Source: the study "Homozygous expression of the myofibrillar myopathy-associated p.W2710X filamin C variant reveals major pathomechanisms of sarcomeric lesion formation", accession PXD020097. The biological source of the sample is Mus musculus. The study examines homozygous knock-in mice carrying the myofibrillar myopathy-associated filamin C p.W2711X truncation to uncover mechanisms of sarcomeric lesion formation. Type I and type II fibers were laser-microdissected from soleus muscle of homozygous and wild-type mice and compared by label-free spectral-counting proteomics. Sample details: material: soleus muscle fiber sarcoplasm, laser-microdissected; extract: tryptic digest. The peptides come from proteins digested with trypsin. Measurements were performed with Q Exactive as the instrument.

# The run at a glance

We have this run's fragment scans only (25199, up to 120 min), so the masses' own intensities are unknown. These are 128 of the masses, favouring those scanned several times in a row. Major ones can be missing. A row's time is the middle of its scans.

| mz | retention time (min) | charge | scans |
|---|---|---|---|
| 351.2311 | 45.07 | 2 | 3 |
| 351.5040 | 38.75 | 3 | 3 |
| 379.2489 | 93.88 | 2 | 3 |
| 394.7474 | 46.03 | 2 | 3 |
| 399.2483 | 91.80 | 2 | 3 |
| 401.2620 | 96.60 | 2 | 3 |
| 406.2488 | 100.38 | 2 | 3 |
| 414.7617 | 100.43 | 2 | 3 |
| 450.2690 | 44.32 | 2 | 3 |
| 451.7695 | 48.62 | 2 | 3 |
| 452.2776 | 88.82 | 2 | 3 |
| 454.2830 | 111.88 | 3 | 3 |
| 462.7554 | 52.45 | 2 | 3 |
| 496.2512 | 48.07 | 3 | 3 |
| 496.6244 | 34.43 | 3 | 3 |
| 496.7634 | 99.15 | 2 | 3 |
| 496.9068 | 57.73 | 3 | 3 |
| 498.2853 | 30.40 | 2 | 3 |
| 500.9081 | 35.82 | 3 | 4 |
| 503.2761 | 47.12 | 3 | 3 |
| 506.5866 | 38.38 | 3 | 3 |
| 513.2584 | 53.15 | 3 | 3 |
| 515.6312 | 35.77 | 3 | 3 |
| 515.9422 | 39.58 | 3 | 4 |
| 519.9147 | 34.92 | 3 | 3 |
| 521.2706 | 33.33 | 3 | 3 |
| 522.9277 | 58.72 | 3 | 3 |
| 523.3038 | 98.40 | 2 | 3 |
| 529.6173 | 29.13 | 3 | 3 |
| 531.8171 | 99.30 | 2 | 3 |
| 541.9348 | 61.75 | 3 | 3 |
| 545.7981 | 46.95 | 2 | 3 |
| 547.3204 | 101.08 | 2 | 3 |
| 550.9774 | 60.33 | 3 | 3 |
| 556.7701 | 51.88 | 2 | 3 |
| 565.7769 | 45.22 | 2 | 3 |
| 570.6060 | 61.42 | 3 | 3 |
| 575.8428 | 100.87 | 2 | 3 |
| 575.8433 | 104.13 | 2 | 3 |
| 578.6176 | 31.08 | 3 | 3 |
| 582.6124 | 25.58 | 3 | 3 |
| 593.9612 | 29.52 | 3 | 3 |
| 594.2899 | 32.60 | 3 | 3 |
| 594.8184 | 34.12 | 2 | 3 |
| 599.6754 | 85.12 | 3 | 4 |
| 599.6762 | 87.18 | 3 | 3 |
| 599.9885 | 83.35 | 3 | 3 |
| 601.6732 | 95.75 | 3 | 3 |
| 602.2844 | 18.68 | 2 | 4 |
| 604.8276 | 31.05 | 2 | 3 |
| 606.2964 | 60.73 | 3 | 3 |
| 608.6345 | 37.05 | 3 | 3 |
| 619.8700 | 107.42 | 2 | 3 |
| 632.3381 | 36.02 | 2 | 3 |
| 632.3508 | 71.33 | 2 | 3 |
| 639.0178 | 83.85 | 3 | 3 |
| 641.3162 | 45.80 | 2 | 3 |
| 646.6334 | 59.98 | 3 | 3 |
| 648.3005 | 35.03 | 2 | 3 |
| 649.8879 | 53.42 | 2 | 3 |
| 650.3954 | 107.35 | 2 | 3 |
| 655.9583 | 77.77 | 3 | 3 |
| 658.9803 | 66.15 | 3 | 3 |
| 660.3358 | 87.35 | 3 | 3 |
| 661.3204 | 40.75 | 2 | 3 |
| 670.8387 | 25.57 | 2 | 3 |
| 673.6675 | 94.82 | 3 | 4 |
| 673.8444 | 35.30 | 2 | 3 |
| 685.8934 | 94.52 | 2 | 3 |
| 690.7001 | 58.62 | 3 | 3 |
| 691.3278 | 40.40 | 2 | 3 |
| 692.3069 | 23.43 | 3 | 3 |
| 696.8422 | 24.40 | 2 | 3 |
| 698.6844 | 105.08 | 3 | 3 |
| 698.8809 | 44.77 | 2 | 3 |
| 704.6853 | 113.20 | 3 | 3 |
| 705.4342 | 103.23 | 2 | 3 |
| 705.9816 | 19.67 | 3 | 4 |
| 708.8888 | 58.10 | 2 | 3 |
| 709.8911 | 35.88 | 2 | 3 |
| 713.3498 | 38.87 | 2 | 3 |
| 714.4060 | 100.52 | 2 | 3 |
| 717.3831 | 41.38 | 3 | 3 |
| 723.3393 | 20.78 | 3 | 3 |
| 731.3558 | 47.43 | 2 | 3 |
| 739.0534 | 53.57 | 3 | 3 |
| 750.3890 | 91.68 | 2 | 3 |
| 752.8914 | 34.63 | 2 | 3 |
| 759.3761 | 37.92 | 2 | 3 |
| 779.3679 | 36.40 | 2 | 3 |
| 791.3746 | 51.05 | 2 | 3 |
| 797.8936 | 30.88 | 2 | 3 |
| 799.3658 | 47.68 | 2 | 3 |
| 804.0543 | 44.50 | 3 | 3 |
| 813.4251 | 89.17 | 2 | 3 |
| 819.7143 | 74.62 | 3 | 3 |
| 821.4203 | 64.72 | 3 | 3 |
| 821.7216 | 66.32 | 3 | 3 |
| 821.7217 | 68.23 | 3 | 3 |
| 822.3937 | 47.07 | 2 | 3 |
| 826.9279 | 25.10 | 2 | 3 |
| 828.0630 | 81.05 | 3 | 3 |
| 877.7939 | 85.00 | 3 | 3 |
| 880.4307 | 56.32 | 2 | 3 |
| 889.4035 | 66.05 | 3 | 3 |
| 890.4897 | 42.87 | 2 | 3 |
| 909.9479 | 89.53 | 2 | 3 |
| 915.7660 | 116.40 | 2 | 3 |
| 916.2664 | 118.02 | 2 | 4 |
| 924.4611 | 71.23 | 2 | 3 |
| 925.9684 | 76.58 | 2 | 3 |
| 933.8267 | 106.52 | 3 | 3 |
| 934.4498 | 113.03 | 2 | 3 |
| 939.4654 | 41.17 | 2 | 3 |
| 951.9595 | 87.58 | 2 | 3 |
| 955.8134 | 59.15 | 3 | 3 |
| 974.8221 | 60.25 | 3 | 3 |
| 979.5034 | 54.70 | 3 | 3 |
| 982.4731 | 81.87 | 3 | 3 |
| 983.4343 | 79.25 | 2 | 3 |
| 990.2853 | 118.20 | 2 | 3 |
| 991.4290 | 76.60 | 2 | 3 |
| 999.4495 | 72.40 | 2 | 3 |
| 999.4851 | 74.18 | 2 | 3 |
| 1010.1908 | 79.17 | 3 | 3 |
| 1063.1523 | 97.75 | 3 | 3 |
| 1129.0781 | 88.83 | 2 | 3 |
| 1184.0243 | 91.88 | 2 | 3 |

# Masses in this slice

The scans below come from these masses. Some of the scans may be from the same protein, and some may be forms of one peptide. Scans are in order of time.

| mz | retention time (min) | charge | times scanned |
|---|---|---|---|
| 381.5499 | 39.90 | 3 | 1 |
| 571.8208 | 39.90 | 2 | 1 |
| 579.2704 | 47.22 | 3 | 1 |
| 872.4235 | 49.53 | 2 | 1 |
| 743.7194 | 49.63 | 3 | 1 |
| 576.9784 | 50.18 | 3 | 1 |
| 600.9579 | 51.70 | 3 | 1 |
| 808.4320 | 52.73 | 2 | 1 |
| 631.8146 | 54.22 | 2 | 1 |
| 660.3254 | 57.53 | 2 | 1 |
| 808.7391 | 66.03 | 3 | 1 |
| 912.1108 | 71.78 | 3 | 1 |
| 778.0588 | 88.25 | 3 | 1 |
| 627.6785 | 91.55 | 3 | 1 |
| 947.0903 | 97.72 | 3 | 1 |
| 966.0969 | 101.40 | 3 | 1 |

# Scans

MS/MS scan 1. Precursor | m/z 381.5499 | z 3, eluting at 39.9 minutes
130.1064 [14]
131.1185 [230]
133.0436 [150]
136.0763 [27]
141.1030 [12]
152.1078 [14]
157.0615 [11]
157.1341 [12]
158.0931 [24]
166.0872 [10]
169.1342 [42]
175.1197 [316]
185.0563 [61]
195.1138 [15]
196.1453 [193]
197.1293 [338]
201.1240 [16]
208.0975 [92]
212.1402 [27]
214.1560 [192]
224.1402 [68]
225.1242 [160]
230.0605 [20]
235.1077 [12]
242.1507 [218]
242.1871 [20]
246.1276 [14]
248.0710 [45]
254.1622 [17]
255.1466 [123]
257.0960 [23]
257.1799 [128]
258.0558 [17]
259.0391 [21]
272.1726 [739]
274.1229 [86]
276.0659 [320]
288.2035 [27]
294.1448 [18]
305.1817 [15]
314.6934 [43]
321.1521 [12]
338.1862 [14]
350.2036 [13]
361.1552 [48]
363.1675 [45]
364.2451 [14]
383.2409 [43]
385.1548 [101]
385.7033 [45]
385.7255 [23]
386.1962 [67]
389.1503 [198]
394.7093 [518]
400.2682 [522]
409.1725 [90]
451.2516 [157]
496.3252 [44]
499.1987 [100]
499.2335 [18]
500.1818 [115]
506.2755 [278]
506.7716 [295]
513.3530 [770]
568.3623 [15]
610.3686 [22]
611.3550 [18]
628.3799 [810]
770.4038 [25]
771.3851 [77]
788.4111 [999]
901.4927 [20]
Interpreted peaks:
175.12 y1+
272.17 y2+
400.27 y3+
513.35 y4+
257.18 y4++
628.38 y5+
314.69 y5++
788.41 y6+
394.71 y6++
901.49 y7+
451.25 y7++
242.15 b2+
158.09 y1-NH3+
254.16 y2-H2O+
255.15 y2-NH3+
383.24 y3-NH3+
496.33 y4-NH3+
610.37 y5-H2O+
611.36 y5-NH3+
770.40 y6-H2O+
771.39 y6-NH3+
385.70 y6-H2O++
386.20 y6-NH3++
506.28 y8-H2O++
506.77 y8-NH3++
224.14 b2-H2O+
225.12 b2-NH3+
214.16 a2+
242.19 int IK
246.13 int IC(cam)-CO
248.07 int C(cam)D-CO
274.12 int IC(cam)
276.07 int C(cam)D
389.15 int IC(cam)D
133.04 C(cam) immonium
Top candidate: LQIC(cam)DIKPR
P(correct): 99%
Could also be: none

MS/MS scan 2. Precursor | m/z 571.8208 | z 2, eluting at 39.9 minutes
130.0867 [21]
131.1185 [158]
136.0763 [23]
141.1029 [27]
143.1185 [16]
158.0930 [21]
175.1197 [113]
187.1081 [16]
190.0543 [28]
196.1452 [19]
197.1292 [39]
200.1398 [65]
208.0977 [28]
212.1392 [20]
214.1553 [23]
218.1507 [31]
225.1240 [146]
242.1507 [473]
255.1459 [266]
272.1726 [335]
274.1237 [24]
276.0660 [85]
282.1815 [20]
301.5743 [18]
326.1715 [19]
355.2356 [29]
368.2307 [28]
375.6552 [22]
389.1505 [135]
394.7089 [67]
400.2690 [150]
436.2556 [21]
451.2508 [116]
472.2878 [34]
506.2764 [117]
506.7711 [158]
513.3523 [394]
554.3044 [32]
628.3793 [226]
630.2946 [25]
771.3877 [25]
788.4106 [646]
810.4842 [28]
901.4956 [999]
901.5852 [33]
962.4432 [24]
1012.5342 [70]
Same neutral mass as scan 1, at another charge and at about the same time. Shared peaks include scan 1's y2+, y3+, y4+, y5+, y6+, y6++, y7+ and y7++.
Interpreted peaks:
175.12 y1+
272.17 y2+
400.27 y3+
513.35 y4+
628.38 y5+
788.41 y6+
394.71 y6++
901.50 y7+
451.25 y7++
242.15 b2+
355.24 b3+
630.29 b5+
158.09 y1-NH3+
255.15 y2-NH3+
771.39 y6-NH3+
1012.53 y8-NH3+
506.28 y8-H2O++
506.77 y8-NH3++
225.12 b2-NH3+
214.16 a2+
274.12 int IC(cam)
276.07 int C(cam)D
389.15 int IC(cam)D
Top candidate: LQIC(cam)DIKPR
P(correct): 99%
Could also be: none

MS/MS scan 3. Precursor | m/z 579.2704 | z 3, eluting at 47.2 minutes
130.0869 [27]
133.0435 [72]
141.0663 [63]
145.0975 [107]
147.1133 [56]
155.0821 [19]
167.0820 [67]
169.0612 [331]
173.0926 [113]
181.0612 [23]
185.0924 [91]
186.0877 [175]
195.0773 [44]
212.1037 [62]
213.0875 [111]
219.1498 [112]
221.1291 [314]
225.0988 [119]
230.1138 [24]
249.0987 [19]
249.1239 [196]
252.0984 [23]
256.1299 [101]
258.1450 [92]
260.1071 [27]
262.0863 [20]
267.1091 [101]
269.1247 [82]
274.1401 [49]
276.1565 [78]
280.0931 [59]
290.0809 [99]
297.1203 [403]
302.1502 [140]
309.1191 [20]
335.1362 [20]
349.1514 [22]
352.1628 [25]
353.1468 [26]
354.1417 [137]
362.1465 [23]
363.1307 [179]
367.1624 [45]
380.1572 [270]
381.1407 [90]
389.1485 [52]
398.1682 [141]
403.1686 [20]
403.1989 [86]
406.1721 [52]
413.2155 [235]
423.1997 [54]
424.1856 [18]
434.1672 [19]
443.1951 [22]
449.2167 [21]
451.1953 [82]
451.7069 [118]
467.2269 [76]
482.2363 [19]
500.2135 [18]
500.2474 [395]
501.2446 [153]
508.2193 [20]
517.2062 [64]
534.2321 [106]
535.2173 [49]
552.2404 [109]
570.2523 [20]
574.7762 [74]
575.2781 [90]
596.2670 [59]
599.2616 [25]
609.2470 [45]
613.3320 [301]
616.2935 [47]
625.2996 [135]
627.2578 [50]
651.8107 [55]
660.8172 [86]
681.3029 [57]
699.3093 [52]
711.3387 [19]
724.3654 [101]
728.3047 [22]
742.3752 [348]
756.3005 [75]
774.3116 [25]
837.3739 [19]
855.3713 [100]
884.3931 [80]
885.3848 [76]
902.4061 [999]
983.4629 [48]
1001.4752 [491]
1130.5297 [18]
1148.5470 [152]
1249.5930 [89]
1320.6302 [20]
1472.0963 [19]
Interpreted peaks:
147.11 y1+
276.16 y2+
413.22 y3+
500.25 y4+
613.33 y5+
742.38 y6+
902.41 y7+
451.71 y7++
1001.48 y8+
501.24 y8++
1148.55 y9+
574.78 y9++
1249.59 y10+
625.30 y10++
1320.63 y11+
660.82 y11++
711.34 y12++
130.09 y1-NH3+
258.15 y2-H2O+
482.24 y4-H2O+
724.37 y6-H2O+
884.39 y7-H2O+
885.38 y7-NH3+
443.20 y7-NH3++
983.46 y8-H2O+
1130.53 y9-H2O+
616.29 y10-H2O++
651.81 y11-H2O++
169.06 b2-H2O+
297.12 b3-H2O+
398.17 b4-H2O+
570.25 b6-H2O+
145.10 int TA-CO
155.08 int TA-H2O
173.09 int TA
186.09 int GQ
212.10 int QT-H2O
221.13 int TF-CO
225.10 int SH
230.11 int QT
249.10 int HE-H2O
249.12 int TF
256.13 int TAT-H2O
260.11 int VC(cam)
262.09 int C(cam)E-CO
267.11 int HE
274.14 int TAT
290.08 int C(cam)E
354.14 int SHE
389.15 int VC(cam)E
403.17 int C(cam)EL
467.23 int ELSH
133.04 C(cam) immonium
575.28 y9++ M+1
Top candidate: EGQTATFVC(cam)ELSHEK
P(correct): 99%
Could also be: none

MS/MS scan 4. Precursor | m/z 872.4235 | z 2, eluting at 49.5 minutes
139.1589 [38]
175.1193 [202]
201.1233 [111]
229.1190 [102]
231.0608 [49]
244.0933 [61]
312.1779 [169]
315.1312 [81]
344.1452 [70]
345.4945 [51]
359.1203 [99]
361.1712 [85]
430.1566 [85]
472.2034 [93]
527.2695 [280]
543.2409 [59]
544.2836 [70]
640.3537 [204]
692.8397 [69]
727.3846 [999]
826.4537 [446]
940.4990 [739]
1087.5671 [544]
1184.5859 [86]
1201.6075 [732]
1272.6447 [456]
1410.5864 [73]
Interpreted peaks:
175.12 y1+
312.18 y2+
527.27 y4+
640.35 y5+
727.38 y6+
826.45 y7+
940.50 y8+
1087.57 y9+
544.28 y9++
1201.61 y10+
1272.64 y11+
229.12 b2+
344.15 b3+
472.20 b4+
543.24 b5+
1184.59 y10-NH3+
201.12 a2+
231.06 int DD
244.09 int DQ
315.13 int DQA
359.12 int DDQ
430.16 int DDQA
Top candidate: LDDQANFNVSLTNHR
P(correct): 99%
Could also be: none

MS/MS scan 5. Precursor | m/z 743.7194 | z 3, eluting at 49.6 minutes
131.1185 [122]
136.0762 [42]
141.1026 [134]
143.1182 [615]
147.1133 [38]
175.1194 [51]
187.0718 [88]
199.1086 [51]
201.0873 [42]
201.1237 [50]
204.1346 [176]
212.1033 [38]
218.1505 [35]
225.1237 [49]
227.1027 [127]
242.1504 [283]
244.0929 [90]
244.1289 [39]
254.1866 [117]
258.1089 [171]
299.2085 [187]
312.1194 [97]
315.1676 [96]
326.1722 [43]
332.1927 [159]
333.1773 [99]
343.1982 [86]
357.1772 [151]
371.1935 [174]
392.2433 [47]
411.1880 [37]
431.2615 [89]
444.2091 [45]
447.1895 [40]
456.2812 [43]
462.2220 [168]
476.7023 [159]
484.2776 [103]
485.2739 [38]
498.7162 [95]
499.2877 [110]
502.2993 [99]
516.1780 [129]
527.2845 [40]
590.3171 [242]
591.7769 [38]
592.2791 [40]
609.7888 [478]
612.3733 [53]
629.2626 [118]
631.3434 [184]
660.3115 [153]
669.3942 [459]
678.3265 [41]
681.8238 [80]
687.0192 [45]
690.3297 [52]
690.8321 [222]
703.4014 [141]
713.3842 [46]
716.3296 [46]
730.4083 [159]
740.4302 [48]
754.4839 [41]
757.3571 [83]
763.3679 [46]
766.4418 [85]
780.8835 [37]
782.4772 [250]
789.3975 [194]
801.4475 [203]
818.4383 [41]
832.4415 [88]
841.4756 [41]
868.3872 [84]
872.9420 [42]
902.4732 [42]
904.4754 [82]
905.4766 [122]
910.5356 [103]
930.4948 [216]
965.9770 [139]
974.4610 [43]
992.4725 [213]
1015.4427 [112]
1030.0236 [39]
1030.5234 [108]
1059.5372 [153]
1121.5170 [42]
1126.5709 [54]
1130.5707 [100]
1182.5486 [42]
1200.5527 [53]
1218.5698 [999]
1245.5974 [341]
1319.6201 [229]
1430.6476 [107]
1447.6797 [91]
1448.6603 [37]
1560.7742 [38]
Interpreted peaks:
147.11 y1+
204.13 y2+
333.18 y3+
462.22 y4+
590.32 y5+
703.40 y6+
832.44 y7+
992.47 y8+
1121.52 y9+
1218.57 y10+
609.79 y10++
1319.62 y11+
660.31 y11++
1447.68 y12+
1560.77 y13+
780.88 y13++
872.94 y15++
965.98 y17++
1030.02 y18++
687.02 y18+++
299.21 b2+
485.27 b4+
669.39 b6+
782.48 b7+
910.54 b8+
315.17 y3-H2O+
444.21 y4-H2O+
343.20 y6-H2O++
974.46 y8-H2O+
1200.55 y10-H2O+
1430.65 y12-NH3+
141.10 b2-H2O++
143.12 a1+
754.48 a7+
187.07 int GE
199.11 int TP
201.09 int EA
227.10 int PE
242.15 int LQ
258.11 int GEA
371.19 int GEAL
456.28 int LLQT
516.18 int PEC(cam)E
629.26 int PEC(cam)EI
757.36 int PEC(cam)EIK
Top candidate: (cam)-LKGEALLQTPEC(cam)EIKEEGK
P(correct): 85%
Could also be: none

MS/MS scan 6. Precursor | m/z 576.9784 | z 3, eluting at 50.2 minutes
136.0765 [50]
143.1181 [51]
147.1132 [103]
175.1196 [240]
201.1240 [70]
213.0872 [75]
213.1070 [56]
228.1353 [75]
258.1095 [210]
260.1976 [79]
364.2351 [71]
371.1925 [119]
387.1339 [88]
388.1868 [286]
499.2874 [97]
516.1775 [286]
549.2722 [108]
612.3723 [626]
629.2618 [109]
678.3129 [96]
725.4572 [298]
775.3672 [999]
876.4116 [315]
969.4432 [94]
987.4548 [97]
Interpreted peaks:
147.11 y1+
260.20 y2+
549.27 y4+
678.31 y5+
775.37 y6+
388.19 y6++
876.41 y7+
499.29 b5+
612.37 b6+
725.46 b7+
987.45 y8-NH3+
258.11 int GEA
371.19 int GEAL
387.13 int PEC(cam)
516.18 int PEC(cam)E
629.26 int PEC(cam)EI
Top candidate: LKGEALLQTPEC(cam)EIK
P(correct): 99%
Could also be: none

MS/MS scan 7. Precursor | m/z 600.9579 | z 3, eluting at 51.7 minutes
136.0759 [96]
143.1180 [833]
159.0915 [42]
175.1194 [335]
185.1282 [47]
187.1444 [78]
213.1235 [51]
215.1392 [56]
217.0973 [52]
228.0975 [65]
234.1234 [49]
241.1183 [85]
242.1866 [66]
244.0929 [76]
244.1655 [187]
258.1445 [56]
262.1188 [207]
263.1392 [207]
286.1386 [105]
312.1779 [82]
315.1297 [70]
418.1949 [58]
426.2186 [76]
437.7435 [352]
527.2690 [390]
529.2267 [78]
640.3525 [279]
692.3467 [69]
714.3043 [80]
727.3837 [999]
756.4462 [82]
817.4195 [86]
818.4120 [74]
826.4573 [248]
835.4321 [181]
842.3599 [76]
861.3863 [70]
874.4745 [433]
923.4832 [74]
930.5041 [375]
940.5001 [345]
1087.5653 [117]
Relative to scan 4, the neutral mass is about 57.02 Da heavier. Shared peaks include that scan's y1+, y2+, y4+, y5+, y6+, y7+, y8+ and y9+. Shifted by that mass: scan 4's b2+ to 286.14, b4+ to 529.23.
Interpreted peaks:
175.12 y1+
312.18 y2+
426.22 y3+
527.27 y4+
640.35 y5+
727.38 y6+
826.46 y7+
940.50 y8+
1087.57 y9+
286.14 b2+
529.23 b4+
714.30 b6+
861.39 b7+
923.48 y8-NH3+
692.35 y12-NH3++
143.12 a1+
258.14 a2+
187.14 int LT-CO
215.14 int LT
234.12 int NF-CO
244.09 int DQ
262.12 int NF
315.13 int DQA
Top candidate: (cam)-LDDQANFNVSLTNHR
P(correct): 70%
Could also be: none

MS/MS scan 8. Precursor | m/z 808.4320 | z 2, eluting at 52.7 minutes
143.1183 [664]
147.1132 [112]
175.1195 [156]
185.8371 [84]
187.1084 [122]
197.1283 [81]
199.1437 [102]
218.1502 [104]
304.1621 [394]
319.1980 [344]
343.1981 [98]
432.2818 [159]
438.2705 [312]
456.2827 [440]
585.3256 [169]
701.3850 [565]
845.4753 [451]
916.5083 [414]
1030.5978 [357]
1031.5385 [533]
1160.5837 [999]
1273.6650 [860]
Interpreted peaks:
147.11 y1+
218.15 y2+
319.20 y3+
432.28 y4+
845.48 y8+
916.51 y9+
1031.54 y10+
1160.58 y11+
1273.67 y12+
701.39 y13++
343.20 b3+
456.28 b4+
585.33 b5+
438.27 b4-H2O+
187.11 a2+
Top candidate: DVKLEDAGEVQLTAK
P(correct): 99%
Could also be: none

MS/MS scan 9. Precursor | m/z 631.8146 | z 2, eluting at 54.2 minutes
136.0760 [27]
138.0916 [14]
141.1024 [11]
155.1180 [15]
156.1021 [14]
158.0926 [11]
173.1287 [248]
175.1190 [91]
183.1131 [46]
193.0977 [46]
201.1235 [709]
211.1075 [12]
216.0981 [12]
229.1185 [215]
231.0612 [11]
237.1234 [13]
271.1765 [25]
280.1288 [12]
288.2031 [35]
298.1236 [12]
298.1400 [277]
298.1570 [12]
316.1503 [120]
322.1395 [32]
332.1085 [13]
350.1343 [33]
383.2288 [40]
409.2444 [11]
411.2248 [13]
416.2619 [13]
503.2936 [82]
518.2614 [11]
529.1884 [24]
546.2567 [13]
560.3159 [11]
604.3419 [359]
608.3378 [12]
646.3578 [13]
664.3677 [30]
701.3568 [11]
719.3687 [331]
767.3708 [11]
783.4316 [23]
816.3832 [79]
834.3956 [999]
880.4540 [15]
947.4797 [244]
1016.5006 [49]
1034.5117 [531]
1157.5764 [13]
Interpreted peaks:
175.12 y1+
288.20 y2+
416.26 y3+
503.29 y4+
604.34 y5+
719.37 y6+
834.40 y7+
947.48 y8+
1034.51 y9+
229.12 b2+
316.15 b3+
158.09 y1-NH3+
271.18 y2-NH3+
701.36 y6-H2O+
816.38 y7-H2O+
1016.50 y9-H2O+
211.11 b2-H2O+
298.14 b3-H2O+
411.22 b4-H2O+
201.12 a2+
216.10 int SQ
231.06 int DD
332.11 int DDT
Top candidate: DLSIDDTSQIR
P(correct): 99%
Could also be: none

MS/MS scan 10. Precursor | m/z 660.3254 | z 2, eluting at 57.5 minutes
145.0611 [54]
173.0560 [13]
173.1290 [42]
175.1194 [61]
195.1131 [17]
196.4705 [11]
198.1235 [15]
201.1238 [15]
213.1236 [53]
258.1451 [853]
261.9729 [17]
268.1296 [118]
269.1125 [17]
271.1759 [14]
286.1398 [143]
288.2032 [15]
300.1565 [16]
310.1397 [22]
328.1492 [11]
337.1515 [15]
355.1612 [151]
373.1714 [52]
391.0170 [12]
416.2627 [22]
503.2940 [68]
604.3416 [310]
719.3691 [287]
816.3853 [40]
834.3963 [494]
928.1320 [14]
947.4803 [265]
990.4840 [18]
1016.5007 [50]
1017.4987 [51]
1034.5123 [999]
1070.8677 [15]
Against scan 9, this peptide measures about 57.02 Da heavier. Shared peaks include scan 9's y2+, y3+, y4+, y5+, y6+, y7+, y8+ and y9+. Shifted by that mass: that scan's b2+ to 286.14, b3+ to 373.17.
Interpreted peaks:
175.12 y1+
288.20 y2+
416.26 y3+
503.29 y4+
604.34 y5+
719.37 y6+
834.40 y7+
947.48 y8+
1034.51 y9+
173.06 b1+
286.14 b2+
373.17 b3+
271.18 y2-NH3+
816.39 y7-H2O+
1016.50 y9-H2O+
268.13 b2-H2O+
355.16 b3-H2O+
145.06 a1+
258.15 a2+
173.13 int LS-CO
201.12 int LS
1017.50 y9-H2O+ M+1
Top candidate: (cam)-DLSIDDTSQIR
P(correct): 60%
Could also be: D(cam)LSIDDTSQIR, 25%
The peaks do not settle the modification site.

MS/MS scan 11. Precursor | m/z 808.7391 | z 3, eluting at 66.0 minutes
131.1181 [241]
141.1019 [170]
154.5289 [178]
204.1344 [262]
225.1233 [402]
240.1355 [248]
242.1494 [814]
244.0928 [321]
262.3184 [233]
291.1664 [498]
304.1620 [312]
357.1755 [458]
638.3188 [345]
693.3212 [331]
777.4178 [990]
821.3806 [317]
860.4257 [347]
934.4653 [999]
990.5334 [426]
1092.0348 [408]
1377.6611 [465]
Interpreted peaks: no ion series assigned
Top candidate: unassigned

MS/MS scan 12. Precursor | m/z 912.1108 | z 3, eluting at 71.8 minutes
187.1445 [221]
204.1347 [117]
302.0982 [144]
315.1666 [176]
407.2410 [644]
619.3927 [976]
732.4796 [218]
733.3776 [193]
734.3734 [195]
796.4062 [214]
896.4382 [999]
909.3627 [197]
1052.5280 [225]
Interpreted peaks:
204.13 y2+
733.38 y7+
896.44 y8+
1052.53 y10+
407.24 b3+
619.39 b5+
732.48 b6+
315.17 y3-H2O+
302.10 int DEG
Top candidate: (fo)-KHILVINDSQFDDEGVYTAEVEGK
P(correct): 25%
Could also be: K(fo)HILVINDSQFDDEGVYTAEVEGK, 15%
The peaks do not settle the modification site.

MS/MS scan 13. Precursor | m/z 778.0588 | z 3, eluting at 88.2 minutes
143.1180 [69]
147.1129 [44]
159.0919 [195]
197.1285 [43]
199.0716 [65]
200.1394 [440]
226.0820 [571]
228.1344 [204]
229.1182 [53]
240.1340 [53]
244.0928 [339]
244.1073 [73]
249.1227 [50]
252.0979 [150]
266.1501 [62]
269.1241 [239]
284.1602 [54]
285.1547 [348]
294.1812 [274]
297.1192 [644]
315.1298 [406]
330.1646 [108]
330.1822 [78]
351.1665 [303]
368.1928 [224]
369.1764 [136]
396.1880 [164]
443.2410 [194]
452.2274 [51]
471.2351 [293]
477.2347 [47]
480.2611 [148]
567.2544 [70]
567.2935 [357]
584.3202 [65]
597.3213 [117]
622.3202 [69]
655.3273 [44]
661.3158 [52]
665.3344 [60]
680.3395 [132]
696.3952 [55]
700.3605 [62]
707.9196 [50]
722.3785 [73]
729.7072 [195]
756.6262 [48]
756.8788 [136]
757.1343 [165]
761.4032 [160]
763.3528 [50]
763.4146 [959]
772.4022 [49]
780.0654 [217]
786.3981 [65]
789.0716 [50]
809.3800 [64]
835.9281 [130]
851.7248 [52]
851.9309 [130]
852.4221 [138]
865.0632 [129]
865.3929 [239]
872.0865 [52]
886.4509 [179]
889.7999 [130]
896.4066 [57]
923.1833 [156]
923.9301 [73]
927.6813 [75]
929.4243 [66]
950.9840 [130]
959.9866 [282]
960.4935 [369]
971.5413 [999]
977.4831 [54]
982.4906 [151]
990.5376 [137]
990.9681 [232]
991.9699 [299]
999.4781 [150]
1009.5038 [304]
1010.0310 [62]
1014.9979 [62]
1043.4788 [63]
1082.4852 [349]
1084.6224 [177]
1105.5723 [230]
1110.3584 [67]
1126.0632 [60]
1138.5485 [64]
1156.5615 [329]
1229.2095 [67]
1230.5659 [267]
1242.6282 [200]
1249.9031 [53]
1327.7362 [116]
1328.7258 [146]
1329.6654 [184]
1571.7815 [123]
Interpreted peaks:
147.11 y1+
294.18 y2+
480.26 y3+
567.29 y4+
763.41 y6+
990.54 y8+
1105.57 y9+
1242.63 y10+
1329.67 y11+
665.33 y11++
1571.78 y13+
786.40 y13++
835.93 y14++
886.45 y15++
959.99 y16++
244.09 b2+
315.13 b3+
950.98 y16-H2O++
226.08 b2-H2O+
297.12 b3-H2O+
396.19 b4-H2O+
266.15 int PVS-H2O
284.16 int PVS
285.15 int NAV
330.16 int TVE
477.23 int FTVE
159.09 W immonium
960.49 y16++ M+1
Top candidate: ENAVFTVELSHDNIPVSWFK
P(correct): 99%
Could also be: none

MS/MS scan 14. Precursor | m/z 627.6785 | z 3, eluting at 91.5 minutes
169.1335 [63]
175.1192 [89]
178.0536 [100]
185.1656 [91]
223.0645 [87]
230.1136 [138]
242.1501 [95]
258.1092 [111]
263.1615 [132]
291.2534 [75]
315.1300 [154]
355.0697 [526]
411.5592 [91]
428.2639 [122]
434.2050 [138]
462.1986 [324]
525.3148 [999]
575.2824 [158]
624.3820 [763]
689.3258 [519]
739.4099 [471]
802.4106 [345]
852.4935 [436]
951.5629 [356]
Interpreted peaks:
175.12 y1+
428.26 y4+
525.31 y5+
263.16 y5++
624.38 y6+
739.41 y7+
852.49 y8+
951.56 y9+
258.11 b2+
315.13 b3+
462.20 b4+
575.28 b5+
689.33 b6+
802.41 b7+
230.11 a2+
434.21 a4+
242.15 int LQ
Top candidate: (cam)-AEGFINLQVIDVPGPVR
P(correct): 70%
Could also be: none

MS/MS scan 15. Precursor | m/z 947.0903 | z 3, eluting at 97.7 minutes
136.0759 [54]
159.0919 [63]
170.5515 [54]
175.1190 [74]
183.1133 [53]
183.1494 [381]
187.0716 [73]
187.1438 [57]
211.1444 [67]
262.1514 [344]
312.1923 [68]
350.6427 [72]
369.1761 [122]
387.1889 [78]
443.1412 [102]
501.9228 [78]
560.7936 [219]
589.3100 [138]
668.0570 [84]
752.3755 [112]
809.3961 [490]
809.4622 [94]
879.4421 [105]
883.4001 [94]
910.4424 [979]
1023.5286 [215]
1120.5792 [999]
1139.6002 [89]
Interpreted peaks:
175.12 y1+
589.31 y4+
752.38 y5+
809.40 y6+
910.44 y7+
1023.53 y8+
1120.58 y9+
560.79 y9++
187.07 b2+
387.19 b4+
369.18 b4-H2O+
183.15 int PI-CO
211.14 int PI
312.19 int PIT
443.14 int PDDD
136.08 Y immonium
159.09 W immonium
Top candidate: DAVTLTWC(cam)EPDDDGGSPITGYWVER
P(correct): 90%
Could also be: none

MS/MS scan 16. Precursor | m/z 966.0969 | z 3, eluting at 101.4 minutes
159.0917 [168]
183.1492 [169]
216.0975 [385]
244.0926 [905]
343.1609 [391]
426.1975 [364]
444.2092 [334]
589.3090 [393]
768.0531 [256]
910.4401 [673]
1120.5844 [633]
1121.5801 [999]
Interpreted peaks:
589.31 y4+
910.44 y7+
1120.58 y9+
244.09 b2+
343.16 b3+
444.21 b4+
426.20 b4-H2O+
216.10 a2+
159.09 W immonium
Top candidate: (cam)-DAVTLTWC(cam)EPDDDGGSPITGYWVER
P(correct): 40%
Could also be: none

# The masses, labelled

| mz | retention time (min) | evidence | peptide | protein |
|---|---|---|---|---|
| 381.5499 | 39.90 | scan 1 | LQIC(cam)DIKPR | Ttn |
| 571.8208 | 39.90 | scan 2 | LQIC(cam)DIKPR | Ttn |
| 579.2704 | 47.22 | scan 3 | EGQTATFVC(cam)ELSHEK | Ttn |
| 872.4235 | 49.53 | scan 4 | LDDQANFNVSLTNHR | Ttn |
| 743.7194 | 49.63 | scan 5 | (cam)-LKGEALLQTPEC(cam)EIKEEGK | Ttn |
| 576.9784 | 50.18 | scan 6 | LKGEALLQTPEC(cam)EIK | Ttn |
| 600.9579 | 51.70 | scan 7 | (cam)-LDDQANFNVSLTNHR (uncertain) | Ttn, if the peptide is right |
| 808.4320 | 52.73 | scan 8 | DVKLEDAGEVQLTAK | Ttn |
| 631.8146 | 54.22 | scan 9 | DLSIDDTSQIR | Ttn |
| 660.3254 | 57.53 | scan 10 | (cam)-DLSIDDTSQIR (site uncertain) | Ttn |
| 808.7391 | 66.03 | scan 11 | unassigned | - |
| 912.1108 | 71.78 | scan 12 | (fo)-KHILVINDSQFDDEGVYTAEVEGK (only a guess) | Ttn, if the peptide is right |
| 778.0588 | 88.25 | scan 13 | ENAVFTVELSHDNIPVSWFK | Ttn |
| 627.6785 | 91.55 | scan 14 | (cam)-AEGFINLQVIDVPGPVR (uncertain) | Ttn, if the peptide is right |
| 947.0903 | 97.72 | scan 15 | DAVTLTWC(cam)EPDDDGGSPITGYWVER | Ttn |
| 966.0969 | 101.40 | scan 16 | (cam)-DAVTLTWC(cam)EPDDDGGSPITGYWVER (only a guess) | Ttn, if the peptide is right |

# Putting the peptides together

- Scans 1, 2, 3, 4, 5, 6, 8, 9, 10, 13 and 15: 9 peptides of Titin (Ttn, A2ASS6). These scans cover residues 13376-13390, 13733-13752, 13778-13788, 13930-13948, 14045-14059, 14492-14506, 14757-14765 and 15686-15710 of its 35213 residues. Scans 7, 12, 14 and 16 may belong here too.